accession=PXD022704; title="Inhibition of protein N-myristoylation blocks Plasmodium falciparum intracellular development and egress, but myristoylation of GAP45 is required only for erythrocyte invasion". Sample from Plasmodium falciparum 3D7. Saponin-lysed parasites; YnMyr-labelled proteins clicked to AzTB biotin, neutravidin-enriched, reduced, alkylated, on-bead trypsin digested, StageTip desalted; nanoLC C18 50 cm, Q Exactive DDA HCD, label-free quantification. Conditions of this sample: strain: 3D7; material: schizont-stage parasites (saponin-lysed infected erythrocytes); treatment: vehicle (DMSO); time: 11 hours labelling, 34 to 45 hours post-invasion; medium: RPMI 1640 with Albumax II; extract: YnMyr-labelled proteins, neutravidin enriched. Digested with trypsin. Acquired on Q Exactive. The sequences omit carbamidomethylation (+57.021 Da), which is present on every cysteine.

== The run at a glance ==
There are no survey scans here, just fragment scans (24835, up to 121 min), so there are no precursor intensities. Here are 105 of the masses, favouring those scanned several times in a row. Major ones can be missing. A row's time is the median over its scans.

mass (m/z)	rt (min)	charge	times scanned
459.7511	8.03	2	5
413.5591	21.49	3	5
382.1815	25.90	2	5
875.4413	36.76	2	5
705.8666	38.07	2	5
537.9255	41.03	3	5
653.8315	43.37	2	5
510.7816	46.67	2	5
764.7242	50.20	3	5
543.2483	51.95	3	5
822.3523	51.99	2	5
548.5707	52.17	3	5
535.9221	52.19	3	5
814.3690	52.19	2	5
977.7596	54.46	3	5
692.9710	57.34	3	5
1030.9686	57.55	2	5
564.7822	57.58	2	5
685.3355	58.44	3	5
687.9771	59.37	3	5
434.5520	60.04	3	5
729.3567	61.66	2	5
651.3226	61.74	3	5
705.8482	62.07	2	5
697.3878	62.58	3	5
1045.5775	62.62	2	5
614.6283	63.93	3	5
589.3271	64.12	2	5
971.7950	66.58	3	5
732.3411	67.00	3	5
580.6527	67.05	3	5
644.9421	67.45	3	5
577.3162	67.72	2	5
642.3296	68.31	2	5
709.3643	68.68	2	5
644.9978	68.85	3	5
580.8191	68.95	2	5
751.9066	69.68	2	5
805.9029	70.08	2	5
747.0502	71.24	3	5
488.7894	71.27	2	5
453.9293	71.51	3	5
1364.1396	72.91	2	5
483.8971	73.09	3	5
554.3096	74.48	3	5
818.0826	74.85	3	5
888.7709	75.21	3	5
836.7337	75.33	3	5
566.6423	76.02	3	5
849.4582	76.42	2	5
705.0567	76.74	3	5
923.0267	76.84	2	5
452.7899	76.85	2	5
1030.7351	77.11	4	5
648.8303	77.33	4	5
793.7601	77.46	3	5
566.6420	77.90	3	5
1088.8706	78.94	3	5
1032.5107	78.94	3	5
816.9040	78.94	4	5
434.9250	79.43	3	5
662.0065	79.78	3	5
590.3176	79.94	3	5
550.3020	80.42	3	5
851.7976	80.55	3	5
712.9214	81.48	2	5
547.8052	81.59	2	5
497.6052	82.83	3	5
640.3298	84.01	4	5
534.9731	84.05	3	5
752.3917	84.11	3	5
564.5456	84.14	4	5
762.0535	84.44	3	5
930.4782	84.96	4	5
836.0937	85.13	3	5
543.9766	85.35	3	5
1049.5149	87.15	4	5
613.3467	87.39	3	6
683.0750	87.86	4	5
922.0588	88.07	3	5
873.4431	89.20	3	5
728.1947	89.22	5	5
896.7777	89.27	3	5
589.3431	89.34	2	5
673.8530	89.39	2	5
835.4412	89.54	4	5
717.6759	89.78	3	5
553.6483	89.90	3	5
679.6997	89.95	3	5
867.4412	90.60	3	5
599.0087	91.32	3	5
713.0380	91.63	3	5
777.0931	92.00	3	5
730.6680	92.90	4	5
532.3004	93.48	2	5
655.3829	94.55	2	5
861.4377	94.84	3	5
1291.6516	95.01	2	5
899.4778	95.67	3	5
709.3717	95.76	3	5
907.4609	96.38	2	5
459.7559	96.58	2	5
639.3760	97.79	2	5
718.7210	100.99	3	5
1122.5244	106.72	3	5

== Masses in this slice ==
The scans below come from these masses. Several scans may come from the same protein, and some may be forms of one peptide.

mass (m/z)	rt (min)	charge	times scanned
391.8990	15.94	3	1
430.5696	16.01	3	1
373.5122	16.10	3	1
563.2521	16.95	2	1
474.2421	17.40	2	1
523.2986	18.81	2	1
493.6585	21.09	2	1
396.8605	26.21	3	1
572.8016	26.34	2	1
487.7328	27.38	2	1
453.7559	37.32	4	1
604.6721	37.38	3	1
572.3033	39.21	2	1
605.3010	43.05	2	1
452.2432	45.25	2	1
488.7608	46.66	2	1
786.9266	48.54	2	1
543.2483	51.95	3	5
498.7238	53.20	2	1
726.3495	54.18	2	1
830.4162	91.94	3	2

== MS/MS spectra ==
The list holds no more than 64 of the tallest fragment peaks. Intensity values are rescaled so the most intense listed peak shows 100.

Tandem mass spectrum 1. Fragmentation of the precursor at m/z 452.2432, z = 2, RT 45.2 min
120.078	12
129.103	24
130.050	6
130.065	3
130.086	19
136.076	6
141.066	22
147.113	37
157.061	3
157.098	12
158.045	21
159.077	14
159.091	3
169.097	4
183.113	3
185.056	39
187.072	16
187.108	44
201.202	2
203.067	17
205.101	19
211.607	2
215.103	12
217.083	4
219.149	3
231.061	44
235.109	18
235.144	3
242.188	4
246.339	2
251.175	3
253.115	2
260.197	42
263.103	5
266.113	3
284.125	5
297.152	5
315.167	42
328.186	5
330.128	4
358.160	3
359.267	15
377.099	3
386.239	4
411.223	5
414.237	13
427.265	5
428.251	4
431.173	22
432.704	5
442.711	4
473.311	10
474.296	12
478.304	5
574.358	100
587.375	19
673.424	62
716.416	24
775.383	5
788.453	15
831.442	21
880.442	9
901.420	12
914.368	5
Peaks accounted for: 147.113: y1 +K | 260.197: y2 +L | 359.267: y3 +V | 473.311: y4 +N | 574.358: y5 +T | 673.424: y6 +V | 788.453: y7 +D | 231.061: b2 +N[Deamidated]D | 330.128: b3 +V | 431.173: b4 +T | 129.103: y1-H2O | 130.086: y1-NH3 | 242.188: y2-H2O | 203.067: a2 | 187.108: int DV-CO | 215.103: int DV | 315.167: int VTN | 414.237: int VTNV | 428.251: int TNVL
Match: N[Deamidated]DVTNVLK
Match probability: 0.99
Source protein: Circumsporozoite protein (PF3D7_0220000, O96275)

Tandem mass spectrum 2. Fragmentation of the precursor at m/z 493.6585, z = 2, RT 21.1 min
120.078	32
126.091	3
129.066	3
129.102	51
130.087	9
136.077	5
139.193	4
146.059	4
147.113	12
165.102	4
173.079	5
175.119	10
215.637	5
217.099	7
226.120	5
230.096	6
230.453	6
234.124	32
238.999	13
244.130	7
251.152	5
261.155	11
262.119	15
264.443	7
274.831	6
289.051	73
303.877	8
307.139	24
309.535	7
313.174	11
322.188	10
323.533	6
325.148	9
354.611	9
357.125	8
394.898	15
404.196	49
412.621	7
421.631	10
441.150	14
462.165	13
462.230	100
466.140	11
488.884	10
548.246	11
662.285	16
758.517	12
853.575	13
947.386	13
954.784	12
Peaks accounted for: none
Match: no confident match

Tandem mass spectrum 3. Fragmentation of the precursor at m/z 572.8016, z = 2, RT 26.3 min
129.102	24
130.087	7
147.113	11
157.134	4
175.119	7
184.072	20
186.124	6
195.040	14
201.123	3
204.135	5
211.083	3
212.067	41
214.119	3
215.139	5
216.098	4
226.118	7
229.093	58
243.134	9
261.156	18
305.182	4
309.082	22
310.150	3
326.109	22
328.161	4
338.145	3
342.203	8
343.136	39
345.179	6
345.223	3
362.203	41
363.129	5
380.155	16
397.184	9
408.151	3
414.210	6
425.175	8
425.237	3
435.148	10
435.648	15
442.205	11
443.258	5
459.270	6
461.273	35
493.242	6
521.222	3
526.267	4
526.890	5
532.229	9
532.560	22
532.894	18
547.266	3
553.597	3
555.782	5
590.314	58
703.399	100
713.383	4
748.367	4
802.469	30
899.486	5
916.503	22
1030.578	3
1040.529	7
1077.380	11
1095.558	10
Peaks accounted for: 147.113: y1 +K | 261.156: y2 +N | 362.203: y3 +T | 461.273: y4 +V | 590.314: y5 +E | 703.399: y6 +I | 802.469: y7 +V | 916.503: y8 +N | 229.093: b2 +NN | 343.136: b3 +N | 442.205: b4 +V | 129.102: y1-H2O | 130.087: y1-NH3 | 345.179: y3-NH3 | 443.258: y4-H2O | 899.486: y8-NH3 | 211.083: b2-H2O | 212.067: b2-NH3 | 326.109: b3-NH3 | 425.175: b4-NH3 | 414.210: a4 | 186.124: int NV-CO | 201.123: int VT | 214.119: int NV | 215.139: int IE-CO | 216.098: int TN | 243.134: int IE | 328.161: int NNV | 342.203: int VIE
Match: NNNVIEVTNK
Match probability: 0.99
Source protein: Circumsporozoite protein (PF3D7_0220000, O96275)

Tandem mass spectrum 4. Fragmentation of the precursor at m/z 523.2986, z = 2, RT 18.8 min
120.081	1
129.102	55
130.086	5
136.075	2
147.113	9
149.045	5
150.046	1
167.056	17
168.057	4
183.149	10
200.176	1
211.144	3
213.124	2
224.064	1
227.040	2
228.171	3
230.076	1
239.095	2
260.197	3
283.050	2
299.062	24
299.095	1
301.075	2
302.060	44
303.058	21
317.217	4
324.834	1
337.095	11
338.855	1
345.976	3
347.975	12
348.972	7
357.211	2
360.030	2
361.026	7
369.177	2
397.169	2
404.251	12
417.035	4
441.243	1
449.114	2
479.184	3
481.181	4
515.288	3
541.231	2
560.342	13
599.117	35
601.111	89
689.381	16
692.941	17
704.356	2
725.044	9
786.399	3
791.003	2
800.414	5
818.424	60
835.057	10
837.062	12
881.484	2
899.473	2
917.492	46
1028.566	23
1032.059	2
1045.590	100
Peaks accounted for: 147.113: y1 +K | 260.197: y2 +L | 317.217: y3 +G | 404.251: y4 +S | 560.342: y6 +GV | 689.381: y7 +E | 818.424: y8 +E | 917.492: y9 +V | 228.171: b2 +KV | 357.211: b3 +E | 786.399: b8 | 899.473: b9 +L | 129.102: y1-H2O | 130.086: y1-NH3 | 800.414: y8-H2O | 211.144: b2-NH3 | 881.484: b9-H2O | 441.243: b9-H2O 2+ | 200.176: a2 | 1045.590: p
Match: KVEEGVSGLK
Match probability: 0.99
Source protein: Circumsporozoite protein (PF3D7_0220000, O96275)

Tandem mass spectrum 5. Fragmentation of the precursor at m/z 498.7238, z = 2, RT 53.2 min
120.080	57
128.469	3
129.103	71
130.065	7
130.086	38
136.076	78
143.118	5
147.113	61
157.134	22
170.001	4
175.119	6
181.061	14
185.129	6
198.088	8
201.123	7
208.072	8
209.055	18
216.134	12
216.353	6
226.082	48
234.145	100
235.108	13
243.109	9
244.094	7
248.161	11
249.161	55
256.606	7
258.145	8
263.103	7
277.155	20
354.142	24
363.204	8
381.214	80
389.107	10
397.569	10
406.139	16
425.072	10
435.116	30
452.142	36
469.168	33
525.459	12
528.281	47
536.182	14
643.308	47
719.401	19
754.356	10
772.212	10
Peaks accounted for: 147.113: y1 +K | 234.145: y2 +S | 381.214: y3 +F | 528.281: y4 +F | 643.308: y5 +D | 226.082: b2 +[Gln->pyro-Glu]-QN | 354.142: b3 +Q | 469.168: b4 +D | 129.103: y1-H2O | 130.086: y1-NH3 | 216.134: y2-H2O | 363.204: y3-H2O | 208.072: b2-H2O | 209.055: b2-NH3 | 452.142: b4-NH3 | 198.088: a2 | 235.108: int FS | 243.109: int NQ | 244.094: int QD | 263.103: int DF | 120.080: immonium F
Match: [Gln->pyro-Glu]-QNQDFFSK
Match probability: 0.99
Source protein: Circumsporozoite protein (PF3D7_0220000, O96275)

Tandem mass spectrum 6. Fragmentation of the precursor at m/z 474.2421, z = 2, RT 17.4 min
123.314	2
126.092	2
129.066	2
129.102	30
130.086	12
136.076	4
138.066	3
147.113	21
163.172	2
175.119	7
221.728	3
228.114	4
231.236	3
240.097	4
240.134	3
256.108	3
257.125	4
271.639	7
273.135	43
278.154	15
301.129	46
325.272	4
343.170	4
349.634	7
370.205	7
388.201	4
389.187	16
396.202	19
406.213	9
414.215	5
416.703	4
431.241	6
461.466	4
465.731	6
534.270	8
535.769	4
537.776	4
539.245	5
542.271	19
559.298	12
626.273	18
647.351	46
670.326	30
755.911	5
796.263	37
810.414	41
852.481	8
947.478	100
Peaks accounted for: 147.113: y1 +K | 278.154: y2 +M | 406.213: y3 +Q | 534.270: y4 +Q | 647.351: y5 +L | 810.414: y6 +Y | 301.129: b2 +HY | 414.215: b3 +L | 542.271: b4 +Q | 271.639: b4 2+ | 670.326: b5 +Q | 129.102: y1-H2O | 130.086: y1-NH3 | 388.201: y3-H2O | 389.187: y3-NH3 | 396.202: b3-H2O | 273.135: a2 | 465.731: p-NH3 2+ | 947.478: p | 257.125: int QQ | 370.205: int LQQ | 136.076: immonium Y
Match: HYLQQMK
Match probability: 0.99
Source protein: Circumsporozoite protein (PF3D7_0220000, O96275)

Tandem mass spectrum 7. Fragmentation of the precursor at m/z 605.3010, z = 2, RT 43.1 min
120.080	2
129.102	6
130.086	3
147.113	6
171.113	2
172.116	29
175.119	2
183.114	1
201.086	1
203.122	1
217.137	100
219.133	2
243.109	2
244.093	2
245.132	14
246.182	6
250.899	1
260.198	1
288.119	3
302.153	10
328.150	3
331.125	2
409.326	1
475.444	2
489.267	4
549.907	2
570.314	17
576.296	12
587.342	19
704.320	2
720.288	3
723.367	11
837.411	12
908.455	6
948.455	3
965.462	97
Peaks accounted for: 147.113: y1 +K | 246.182: y2 +V | 489.267: y4 +NE | 576.296: y5 +S | 723.367: y6 +F | 837.411: y7 +N | 908.455: y8 +A | 965.462: y9 +G | 245.132: b2 +MI | 302.153: b3 +G | 129.102: y1-H2O | 130.086: y1-NH3 | 217.137: a2 | 171.113: int IG | 243.109: int GAN | 244.093: int NE | 331.125: int SNE | 120.080: immonium F
Match: MIGANFSNEVK
Match probability: 0.99
Source protein: Rhoptry neck protein 2 (PF3D7_1452000, Q8IKV6)

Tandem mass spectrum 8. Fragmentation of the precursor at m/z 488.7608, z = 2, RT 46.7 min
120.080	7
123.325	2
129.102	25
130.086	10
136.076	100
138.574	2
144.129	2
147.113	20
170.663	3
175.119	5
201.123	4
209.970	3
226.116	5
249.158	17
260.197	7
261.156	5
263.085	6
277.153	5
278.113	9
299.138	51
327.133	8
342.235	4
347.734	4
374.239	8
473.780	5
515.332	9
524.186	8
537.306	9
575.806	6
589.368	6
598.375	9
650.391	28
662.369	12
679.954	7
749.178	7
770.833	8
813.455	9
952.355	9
Peaks accounted for: 147.113: y1 +K | 261.156: y2 +N | 374.239: y3 +L | 537.306: y4 +Y | 650.391: y5 +L | 813.455: y6 +Y | 327.133: b2 +YY | 129.102: y1-H2O | 130.086: y1-NH3 | 299.138: a2 | 249.158: int YL-CO | 277.153: int YL | 136.076: immonium Y
Match: YYLYLNK
Match probability: 0.95
Source protein: Rhoptry neck protein 2 (PF3D7_1452000, Q8IKV6)

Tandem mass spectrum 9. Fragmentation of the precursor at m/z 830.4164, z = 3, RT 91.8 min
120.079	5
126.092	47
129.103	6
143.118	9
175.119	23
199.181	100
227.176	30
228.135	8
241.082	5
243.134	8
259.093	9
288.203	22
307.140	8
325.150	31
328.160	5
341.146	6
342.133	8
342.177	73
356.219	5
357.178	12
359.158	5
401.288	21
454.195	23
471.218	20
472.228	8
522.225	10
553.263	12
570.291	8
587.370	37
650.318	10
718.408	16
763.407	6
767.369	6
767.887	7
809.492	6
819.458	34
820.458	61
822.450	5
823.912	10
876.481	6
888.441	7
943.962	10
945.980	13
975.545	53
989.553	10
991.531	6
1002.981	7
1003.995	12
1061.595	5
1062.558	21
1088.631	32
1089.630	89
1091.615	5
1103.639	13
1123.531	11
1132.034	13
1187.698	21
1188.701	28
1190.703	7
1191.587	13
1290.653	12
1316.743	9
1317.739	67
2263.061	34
Peaks accounted for: 522.225: y4 | 650.318: y5 +K | 763.407: y6 +I | 876.481: y7 +L | 991.531: y8 +D | 1062.558: y9 +A | 1191.587: y10 +E | 1290.653: y11 +V | 767.369: y13 2+ +NE | 823.912: y14 2+ +L | 888.441: y15 2+ +E | 1002.981: y17 2+ +TQ | 2263.061: y19 +EE | 1132.034: y19 2+ | 227.176: b2 +LI | 356.219: b3 +E | 129.103: y1-H2O | 943.962: y16-NH3 2+ | 1123.531: y19-NH3 2+ | 199.181: a2 | 341.146: int ETQ-H2O | 357.178: int ELN | 359.158: int ETQ
Match: LIEETQELNEVEADLIKDMEK
Match probability: 0.99
Source protein: Circumsporozoite protein (PF3D7_0220000, O96275)

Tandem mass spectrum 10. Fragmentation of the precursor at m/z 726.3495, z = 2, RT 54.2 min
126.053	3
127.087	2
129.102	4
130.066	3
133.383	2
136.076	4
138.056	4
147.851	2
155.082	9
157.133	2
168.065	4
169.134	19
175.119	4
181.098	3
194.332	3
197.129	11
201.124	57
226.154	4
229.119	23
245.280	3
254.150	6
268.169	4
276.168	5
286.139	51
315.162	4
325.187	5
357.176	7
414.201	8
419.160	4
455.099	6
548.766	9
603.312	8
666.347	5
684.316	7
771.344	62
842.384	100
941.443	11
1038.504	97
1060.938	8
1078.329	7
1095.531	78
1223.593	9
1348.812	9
Peaks accounted for: 175.119: y1 +R | 276.168: y2 +T | 684.316: y5 +CFT | 771.344: y6 +S | 842.384: y7 +A | 941.443: y8 +V | 1038.504: y9 +P | 1095.531: y10 +G | 1223.593: y12 +GA | 229.119: b2 +DI | 286.139: b3 +G | 357.176: b4 +A | 414.201: b5 +G | 201.124: a2 | 127.087: int GP-CO | 155.082: int GP | 169.134: int PV-CO | 197.129: int PV | 254.150: int GPV | 325.187: int AGPV
Match: DIGAGPVASCFTTR
Match probability: 0.99
Source protein: Rhoptry neck protein 2 (PF3D7_1452000, Q8IKV6)

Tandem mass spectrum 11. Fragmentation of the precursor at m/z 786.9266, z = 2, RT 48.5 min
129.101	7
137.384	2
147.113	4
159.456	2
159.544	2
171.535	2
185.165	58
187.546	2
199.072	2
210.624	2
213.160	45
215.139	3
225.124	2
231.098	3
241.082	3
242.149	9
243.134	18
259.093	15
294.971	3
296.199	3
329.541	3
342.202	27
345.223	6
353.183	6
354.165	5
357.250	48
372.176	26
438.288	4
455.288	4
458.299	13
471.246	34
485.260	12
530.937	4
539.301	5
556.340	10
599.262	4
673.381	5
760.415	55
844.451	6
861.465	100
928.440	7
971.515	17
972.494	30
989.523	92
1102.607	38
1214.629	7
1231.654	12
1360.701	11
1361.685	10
Peaks accounted for: 147.113: y1 +K | 357.250: y3 +PL | 458.299: y4 +T | 673.381: y6 +TN | 760.415: y7 +S | 861.465: y8 +T | 989.523: y9 +Q | 1102.607: y10 +L | 1231.654: y11 +E | 1360.701: y12 +E | 213.160: b2 +VL | 342.202: b3 +E | 471.246: b4 +E | 129.101: y1-H2O | 844.451: y8-NH3 | 971.515: y9-H2O | 972.494: y9-NH3 | 1214.629: y11-NH3 | 185.165: a2 | 215.139: int LE-CO | 225.124: int LE-H2O | 231.098: int EE-CO | 241.082: int EE-H2O | 242.149: int LQ | 243.134: int LE | 259.093: int EE | 354.165: int LEE-H2O | 372.176: int LEE | 485.260: int LEEL
Match: VLEELQTSTNTPLK
Match probability: 0.99
Source protein: Rhoptry neck protein 2 (PF3D7_1452000, Q8IKV6)

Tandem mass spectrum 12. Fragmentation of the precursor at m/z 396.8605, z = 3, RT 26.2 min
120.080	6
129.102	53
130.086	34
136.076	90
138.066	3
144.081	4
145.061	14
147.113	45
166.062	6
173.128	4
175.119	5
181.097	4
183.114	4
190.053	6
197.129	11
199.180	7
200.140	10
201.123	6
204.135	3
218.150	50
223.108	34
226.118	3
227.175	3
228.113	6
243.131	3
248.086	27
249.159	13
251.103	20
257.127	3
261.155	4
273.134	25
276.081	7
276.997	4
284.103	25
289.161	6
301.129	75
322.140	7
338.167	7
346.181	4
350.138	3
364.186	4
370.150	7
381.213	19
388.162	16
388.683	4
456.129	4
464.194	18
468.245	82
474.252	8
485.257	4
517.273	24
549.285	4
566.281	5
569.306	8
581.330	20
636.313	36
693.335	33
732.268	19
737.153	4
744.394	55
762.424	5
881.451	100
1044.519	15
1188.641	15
Peaks accounted for: 147.113: y1 +K | 218.150: y2 +A | 381.213: y3 +Y | 468.245: y4 +S | 581.330: y5 +I | 744.394: y6 +Y | 881.451: y7 +H | 1044.519: y8 +Y | 566.281: y9 2+ +S | 145.061: b2 +GS | 129.102: y1-H2O | 130.086: y1-NH3 | 200.140: y2-H2O | 201.123: y2-NH3 | 364.186: y3-NH3 | 223.108: int SY-CO | 251.103: int SY | 273.134: int YH-CO | 301.129: int YH | 322.140: int SYA | 370.150: int SYH-H2O | 388.162: int SYH | 464.194: int YHY | 136.076: immonium Y
Match: GSYHYISYAK
Match probability: 0.99
Source protein: Rhoptry neck protein 2 (PF3D7_1452000, Q8IKV6)

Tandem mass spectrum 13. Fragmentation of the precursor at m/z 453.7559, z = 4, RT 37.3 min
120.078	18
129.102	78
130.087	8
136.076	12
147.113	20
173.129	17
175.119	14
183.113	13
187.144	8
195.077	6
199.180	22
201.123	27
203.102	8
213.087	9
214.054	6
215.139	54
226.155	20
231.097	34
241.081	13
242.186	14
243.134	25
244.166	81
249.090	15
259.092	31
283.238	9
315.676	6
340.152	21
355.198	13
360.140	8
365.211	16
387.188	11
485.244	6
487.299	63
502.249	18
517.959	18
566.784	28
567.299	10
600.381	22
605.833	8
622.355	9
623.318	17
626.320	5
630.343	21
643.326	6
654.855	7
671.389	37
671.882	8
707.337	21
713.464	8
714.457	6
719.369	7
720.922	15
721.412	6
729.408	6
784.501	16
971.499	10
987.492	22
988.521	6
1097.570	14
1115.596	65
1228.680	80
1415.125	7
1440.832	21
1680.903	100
Peaks accounted for: 147.113: y1 +K | 244.166: y2 +P | 502.249: y4 +EE | 630.343: y5 +K | 315.676: y5 2+ | 729.408: y6 +V | 365.211: y6 2+ | 987.492: y8 +EE | 1115.596: y9 +K | 1228.680: y10 +L | 671.389: y11 2+ +L | 1440.832: y12 +V | 720.922: y12 2+ | 243.134: b2 +LE | 129.102: y1-H2O | 130.087: y1-NH3 | 226.155: y2-H2O | 355.198: y3-H2O | 485.244: y8-H2O 2+ | 1097.570: y9-H2O | 605.833: y10-H2O 2+ | 1680.903: y14-H2O | 215.139: a2 | 231.097: int EE-CO | 241.081: int EE-H2O | 242.186: int LK | 259.092: int EE | 387.188: int KEE
Match: LEEVLLKEEVKEEPK
Match probability: 0.99
Source protein: Circumsporozoite protein (PF3D7_0220000, O96275)
Apparently also in the isolation window: ITEEVAIIPSKR [z=3] - 175.119: y1 | 487.299: y4 | 600.381: y5 | 643.326: b6 | 713.464: y6 | 784.501: y7

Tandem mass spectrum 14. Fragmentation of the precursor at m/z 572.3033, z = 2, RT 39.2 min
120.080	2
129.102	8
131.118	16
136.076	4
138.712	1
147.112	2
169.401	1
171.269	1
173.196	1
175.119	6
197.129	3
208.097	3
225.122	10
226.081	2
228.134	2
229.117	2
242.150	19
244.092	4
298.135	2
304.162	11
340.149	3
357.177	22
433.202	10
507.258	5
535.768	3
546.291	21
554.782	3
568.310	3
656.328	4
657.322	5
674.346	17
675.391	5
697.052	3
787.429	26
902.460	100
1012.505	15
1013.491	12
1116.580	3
Peaks accounted for: 175.119: y1 +R | 304.162: y2 +E | 433.202: y3 +E | 546.291: y4 +L | 674.346: y5 +Q | 787.429: y6 +L | 902.460: y7 +D | 242.150: b2 +LQ | 357.177: b3 +D | 657.322: y5-NH3 | 1012.505: y8-H2O | 1013.491: y8-NH3 | 225.122: b2-NH3 | 340.149: b3-NH3 | 229.117: int DL | 244.092: int QD
Match: LQDLQLEER
Match probability: 0.99
Source protein: Rhoptry neck protein 2 (PF3D7_1452000, Q8IKV6)

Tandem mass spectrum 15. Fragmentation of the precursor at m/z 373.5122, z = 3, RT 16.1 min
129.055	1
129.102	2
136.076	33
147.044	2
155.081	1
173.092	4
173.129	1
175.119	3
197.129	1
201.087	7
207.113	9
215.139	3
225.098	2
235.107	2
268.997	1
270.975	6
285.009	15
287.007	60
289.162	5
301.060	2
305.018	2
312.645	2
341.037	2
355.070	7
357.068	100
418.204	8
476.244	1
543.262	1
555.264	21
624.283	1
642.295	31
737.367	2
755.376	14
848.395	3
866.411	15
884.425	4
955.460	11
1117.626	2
Peaks accounted for: 175.119: y1 +R | 289.162: y2 +N | 418.204: y3 +E | 555.264: y4 +H | 642.295: y5 +S | 755.376: y6 +L | 884.425: y7 +E | 955.460: y8 +A | 235.107: b2 +YA | 624.283: y5-H2O | 312.645: y5-H2O 2+ | 737.367: y6-H2O | 866.411: y7-H2O | 207.113: a2 | 173.092: int AE-CO | 201.087: int AE | 225.098: int SH | 136.076: immonium Y
Match: YAELSHENR
Match probability: 0.99
Source protein: Rhoptry neck protein 2 (PF3D7_1452000, Q8IKV6)

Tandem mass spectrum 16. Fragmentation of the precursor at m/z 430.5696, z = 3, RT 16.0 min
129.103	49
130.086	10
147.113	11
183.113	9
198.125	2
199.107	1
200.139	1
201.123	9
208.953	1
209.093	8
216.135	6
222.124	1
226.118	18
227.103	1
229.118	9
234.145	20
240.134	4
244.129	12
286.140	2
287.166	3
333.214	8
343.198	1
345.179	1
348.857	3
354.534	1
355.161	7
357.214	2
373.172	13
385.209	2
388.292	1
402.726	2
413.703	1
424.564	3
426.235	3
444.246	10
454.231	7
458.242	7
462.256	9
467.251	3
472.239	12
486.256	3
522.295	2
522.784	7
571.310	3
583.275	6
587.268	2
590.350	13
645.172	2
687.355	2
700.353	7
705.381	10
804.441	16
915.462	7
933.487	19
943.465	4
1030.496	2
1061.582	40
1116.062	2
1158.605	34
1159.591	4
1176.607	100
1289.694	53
Peaks accounted for: 147.113: y1 +K | 234.145: y2 +S | 333.214: y3 +V | 462.256: y4 +E | 590.350: y5 +K | 705.381: y6 +D | 804.441: y7 +V | 402.726: y7 2+ | 933.487: y8 +E | 467.251: y8 2+ | 1061.582: y9 +K | 354.534: y9 3+ | 1176.607: y10 +D | 229.118: b2 +ID | 357.214: b3 +K | 486.256: b4 +E | 700.353: b6 +VD | 129.103: y1-H2O | 130.086: y1-NH3 | 216.135: y2-H2O | 444.246: y4-H2O | 287.166: y5-NH3 2+ | 458.242: y8-H2O 2+ | 522.295: y9-H2O 2+ | 522.784: y9-NH3 2+ | 1158.605: y10-H2O | 1159.591: y10-NH3 | 201.123: a2 | 424.564: p-H2O 3+ | 1289.694: p | 244.129: int DK | 343.198: int VDK | 355.161: int DKE-H2O | 373.172: int DKE | 472.239: int DKEV
Match: IDKEVDKEVSK
Match probability: 0.99
Source protein: Circumsporozoite protein (PF3D7_0220000, O96275)

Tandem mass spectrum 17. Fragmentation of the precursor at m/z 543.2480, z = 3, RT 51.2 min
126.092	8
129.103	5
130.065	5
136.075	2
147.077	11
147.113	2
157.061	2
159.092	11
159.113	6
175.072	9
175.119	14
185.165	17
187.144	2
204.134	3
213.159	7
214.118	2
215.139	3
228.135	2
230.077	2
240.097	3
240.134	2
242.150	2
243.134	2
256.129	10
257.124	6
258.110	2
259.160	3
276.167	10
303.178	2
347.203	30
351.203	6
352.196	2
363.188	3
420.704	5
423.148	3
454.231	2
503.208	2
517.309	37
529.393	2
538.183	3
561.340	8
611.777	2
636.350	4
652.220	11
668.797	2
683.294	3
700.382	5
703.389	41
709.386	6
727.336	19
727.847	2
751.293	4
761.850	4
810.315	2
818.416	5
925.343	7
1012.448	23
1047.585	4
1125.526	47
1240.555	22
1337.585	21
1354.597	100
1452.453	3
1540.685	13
Peaks accounted for: none
Match: not identified

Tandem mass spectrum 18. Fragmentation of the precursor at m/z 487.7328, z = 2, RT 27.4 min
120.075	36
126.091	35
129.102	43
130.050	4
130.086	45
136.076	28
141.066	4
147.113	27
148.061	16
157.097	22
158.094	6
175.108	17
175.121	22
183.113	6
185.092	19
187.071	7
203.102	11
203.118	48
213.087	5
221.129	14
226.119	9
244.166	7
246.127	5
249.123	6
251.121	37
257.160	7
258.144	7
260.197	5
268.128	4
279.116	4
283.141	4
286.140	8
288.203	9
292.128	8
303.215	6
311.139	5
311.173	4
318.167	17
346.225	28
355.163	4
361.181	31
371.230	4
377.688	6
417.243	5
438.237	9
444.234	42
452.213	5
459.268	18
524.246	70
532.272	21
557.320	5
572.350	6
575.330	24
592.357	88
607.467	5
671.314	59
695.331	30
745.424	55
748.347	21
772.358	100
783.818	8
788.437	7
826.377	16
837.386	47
Peaks accounted for: 175.121: y1 +R | 361.181: y3 +GE | 524.246: y4 +Y | 772.358: y6 +TF | 203.102: b2 +TT | 671.314: b6 | 158.094: y1-NH3 | 185.092: b2-H2O | 286.140: b3-H2O | 175.108: a2 | 136.076: immonium Y
Match: TTTFYGER
Match probability: 0.85
Source protein: Rhoptry neck protein 2 (PF3D7_1452000, Q8IKV6)

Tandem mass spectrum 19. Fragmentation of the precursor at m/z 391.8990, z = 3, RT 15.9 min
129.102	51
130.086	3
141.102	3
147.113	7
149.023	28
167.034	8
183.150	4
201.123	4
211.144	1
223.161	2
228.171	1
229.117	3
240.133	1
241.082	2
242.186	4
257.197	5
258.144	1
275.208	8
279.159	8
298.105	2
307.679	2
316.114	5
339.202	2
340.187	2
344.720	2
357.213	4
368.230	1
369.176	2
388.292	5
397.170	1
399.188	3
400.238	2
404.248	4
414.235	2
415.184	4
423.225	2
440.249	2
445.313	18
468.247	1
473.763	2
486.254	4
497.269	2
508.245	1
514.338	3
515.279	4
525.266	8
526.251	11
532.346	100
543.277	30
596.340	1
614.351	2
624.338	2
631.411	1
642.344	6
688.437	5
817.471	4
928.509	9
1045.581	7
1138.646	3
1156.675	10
Relative to scan 4, the neutral mass is about 128.09 Da heavier. Recurring here: that scan's b2, b3 and y1. Shifted by that mass: scan 4's y2 to 388.292 (y3 here), y3 to 445.313 (y4 here), y4 to 532.346 (y5 here), y6 to 688.437 (y7 here), y7 to 817.471 (y8 here).
Peaks accounted for: 147.113: y1 +K | 275.208: y2 +K | 388.292: y3 +L | 445.313: y4 +G | 223.161: y4 2+ | 532.346: y5 +S | 631.411: y6 +V | 688.437: y7 +G | 344.720: y7 2+ | 817.471: y8 +E | 473.763: y9 2+ +E | 1045.581: y10 +V | 228.171: b2 +KV | 357.213: b3 +E | 486.254: b4 +E | 543.277: b5 +G | 642.344: b6 +V | 129.102: y1-H2O | 130.086: y1-NH3 | 257.197: y2-H2O | 514.338: y5-H2O | 400.238: y8-H2O 2+ | 928.509: y9-H2O | 211.144: b2-NH3 | 339.202: b3-H2O | 340.187: b3-NH3 | 468.247: b4-H2O | 525.266: b5-H2O | 526.251: b5-NH3 | 624.338: b6-H2O | 515.279: a5 | 614.351: a6 | 201.123: int VE-CO | 229.117: int VE | 240.133: int SGL-H2O | 242.186: int LK | 258.144: int SGL | 298.105: int EEG-H2O | 316.114: int EEG | 415.184: int VEEG
Match: KVEEGVSGLKK
Match probability: 0.99
Source protein: Circumsporozoite protein (PF3D7_0220000, O96275)

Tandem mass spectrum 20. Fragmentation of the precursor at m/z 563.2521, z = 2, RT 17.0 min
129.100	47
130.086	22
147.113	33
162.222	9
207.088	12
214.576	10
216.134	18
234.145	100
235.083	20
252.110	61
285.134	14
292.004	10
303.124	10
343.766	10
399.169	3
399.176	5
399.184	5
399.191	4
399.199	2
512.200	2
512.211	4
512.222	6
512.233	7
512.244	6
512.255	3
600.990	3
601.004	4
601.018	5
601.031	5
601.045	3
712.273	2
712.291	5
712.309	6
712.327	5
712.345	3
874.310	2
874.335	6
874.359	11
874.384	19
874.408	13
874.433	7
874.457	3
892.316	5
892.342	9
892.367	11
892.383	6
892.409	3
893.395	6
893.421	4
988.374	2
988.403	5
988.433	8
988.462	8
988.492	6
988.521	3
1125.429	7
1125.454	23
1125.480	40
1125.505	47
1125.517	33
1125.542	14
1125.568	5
Peaks accounted for: 147.113: y1 +K | 234.145: y2 +S | 512.233: y4 +YD | 874.384: y7 +FSQ | 988.433: y8 +N | 252.110: b2 +HN | 399.176: b3 +F | 892.367: b7 | 130.086: y1-NH3 | 216.134: y2-H2O | 235.083: b2-NH3 | 874.359: b7-H2O
Match: HNFSQYDSK
Match probability: 0.99
Source protein: Rhoptry neck protein 2 (PF3D7_1452000, Q8IKV6)

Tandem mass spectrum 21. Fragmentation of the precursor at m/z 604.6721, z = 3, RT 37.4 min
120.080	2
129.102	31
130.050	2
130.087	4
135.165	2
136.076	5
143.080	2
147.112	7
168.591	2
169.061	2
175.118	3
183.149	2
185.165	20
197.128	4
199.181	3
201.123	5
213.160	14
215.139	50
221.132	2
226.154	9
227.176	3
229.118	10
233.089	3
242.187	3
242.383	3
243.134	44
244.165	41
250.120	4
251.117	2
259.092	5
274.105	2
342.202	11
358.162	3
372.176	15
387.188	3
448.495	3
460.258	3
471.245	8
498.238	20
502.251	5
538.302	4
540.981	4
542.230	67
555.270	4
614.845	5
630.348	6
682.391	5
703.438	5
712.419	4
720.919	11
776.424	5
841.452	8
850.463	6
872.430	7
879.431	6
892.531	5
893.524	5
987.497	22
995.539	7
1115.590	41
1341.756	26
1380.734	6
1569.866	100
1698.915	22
The same neutral mass as scan 13, at another charge and at about the same time. Shared peaks include that scan's b2, y1, y2, y4, y5, y8, y9 and y12 2+.
Peaks accounted for: 147.112: y1 +K | 244.165: y2 +P | 502.251: y4 +EE | 630.348: y5 +K | 987.497: y8 +EEV | 1115.590: y9 +K | 614.845: y10 2+ +L | 1341.756: y11 +L | 720.919: y12 2+ +V | 1569.866: y13 +E | 1698.915: y14 +E | 243.134: b2 +LE | 372.176: b3 +E | 471.245: b4 +V | 129.102: y1-H2O | 130.087: y1-NH3 | 226.154: y2-H2O | 841.452: y14-NH3 2+ | 215.139: a2 | 185.165: int VL-CO | 199.181: int LL-CO | 201.123: int EV-CO | 213.160: int VL | 227.176: int LL | 229.118: int EV | 242.187: int LK | 259.092: int EE | 342.202: int EVL | 358.162: int EEV | 387.188: int KEE
Match: LEEVLLKEEVKEEPK
Match probability: 0.99
Source protein: Circumsporozoite protein (PF3D7_0220000, O96275)

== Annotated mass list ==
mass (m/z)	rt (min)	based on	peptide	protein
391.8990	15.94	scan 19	KVEEGVSGLKK	Circumsporozoite protein (O96275)
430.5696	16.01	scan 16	IDKEVDKEVSK	Circumsporozoite protein (O96275)
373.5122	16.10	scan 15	YAELSHENR	Rhoptry neck protein 2 (Q8IKV6)
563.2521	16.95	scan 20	HNFSQYDSK	Rhoptry neck protein 2 (Q8IKV6)
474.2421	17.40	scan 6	HYLQQMK	Circumsporozoite protein (O96275)
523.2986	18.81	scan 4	KVEEGVSGLK	Circumsporozoite protein (O96275)
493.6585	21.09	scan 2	no label	-
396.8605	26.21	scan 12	GSYHYISYAK	Rhoptry neck protein 2 (Q8IKV6)
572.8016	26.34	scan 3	NNNVIEVTNK	Circumsporozoite protein (O96275)
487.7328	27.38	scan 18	TTTFYGER	Rhoptry neck protein 2 (Q8IKV6)
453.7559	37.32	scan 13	LEEVLLKEEVKEEPK	Circumsporozoite protein (O96275)
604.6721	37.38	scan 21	LEEVLLKEEVKEEPK	Circumsporozoite protein (O96275)
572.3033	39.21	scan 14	LQDLQLEER	Rhoptry neck protein 2 (Q8IKV6)
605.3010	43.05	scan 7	MIGANFSNEVK	Rhoptry neck protein 2 (Q8IKV6)
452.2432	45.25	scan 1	N[Deamidated]DVTNVLK	Circumsporozoite protein (O96275)
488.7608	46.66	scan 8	YYLYLNK	Rhoptry neck protein 2 (Q8IKV6)
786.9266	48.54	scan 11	VLEELQTSTNTPLK	Rhoptry neck protein 2 (Q8IKV6)
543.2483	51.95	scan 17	no label	-
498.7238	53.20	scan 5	[Gln->pyro-Glu]-QNQDFFSK	Circumsporozoite protein (O96275)
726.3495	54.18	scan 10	DIGAGPVASCFTTR	Rhoptry neck protein 2 (Q8IKV6)
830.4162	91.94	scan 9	LIEETQELNEVEADLIKDMEK	Circumsporozoite protein (O96275)

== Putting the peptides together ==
- Scans 1, 3, 4, 5, 6, 9, 13, 16, 19 and 21: 9 peptides of Circumsporozoite protein (PF3D7_0220000, O96275). These scans cover residues 1011-1031, 1263-1277, 1371-1381, 1393-1403, 1409-1424, 1500-1506 and 1514-1523 of its 1558 residues.
- Scans 7, 8, 10, 11, 12, 14, 15, 18 and 20: 9 peptides of Rhoptry neck protein 2 (PF3D7_1452000, Q8IKV6). These scans cover residues 948-958, 1192-1199, 1420-1426, 1442-1455, 1586-1594, 1664-1672, 1850-1858, 2028-2041 and 2177-2186 of its 2189 residues.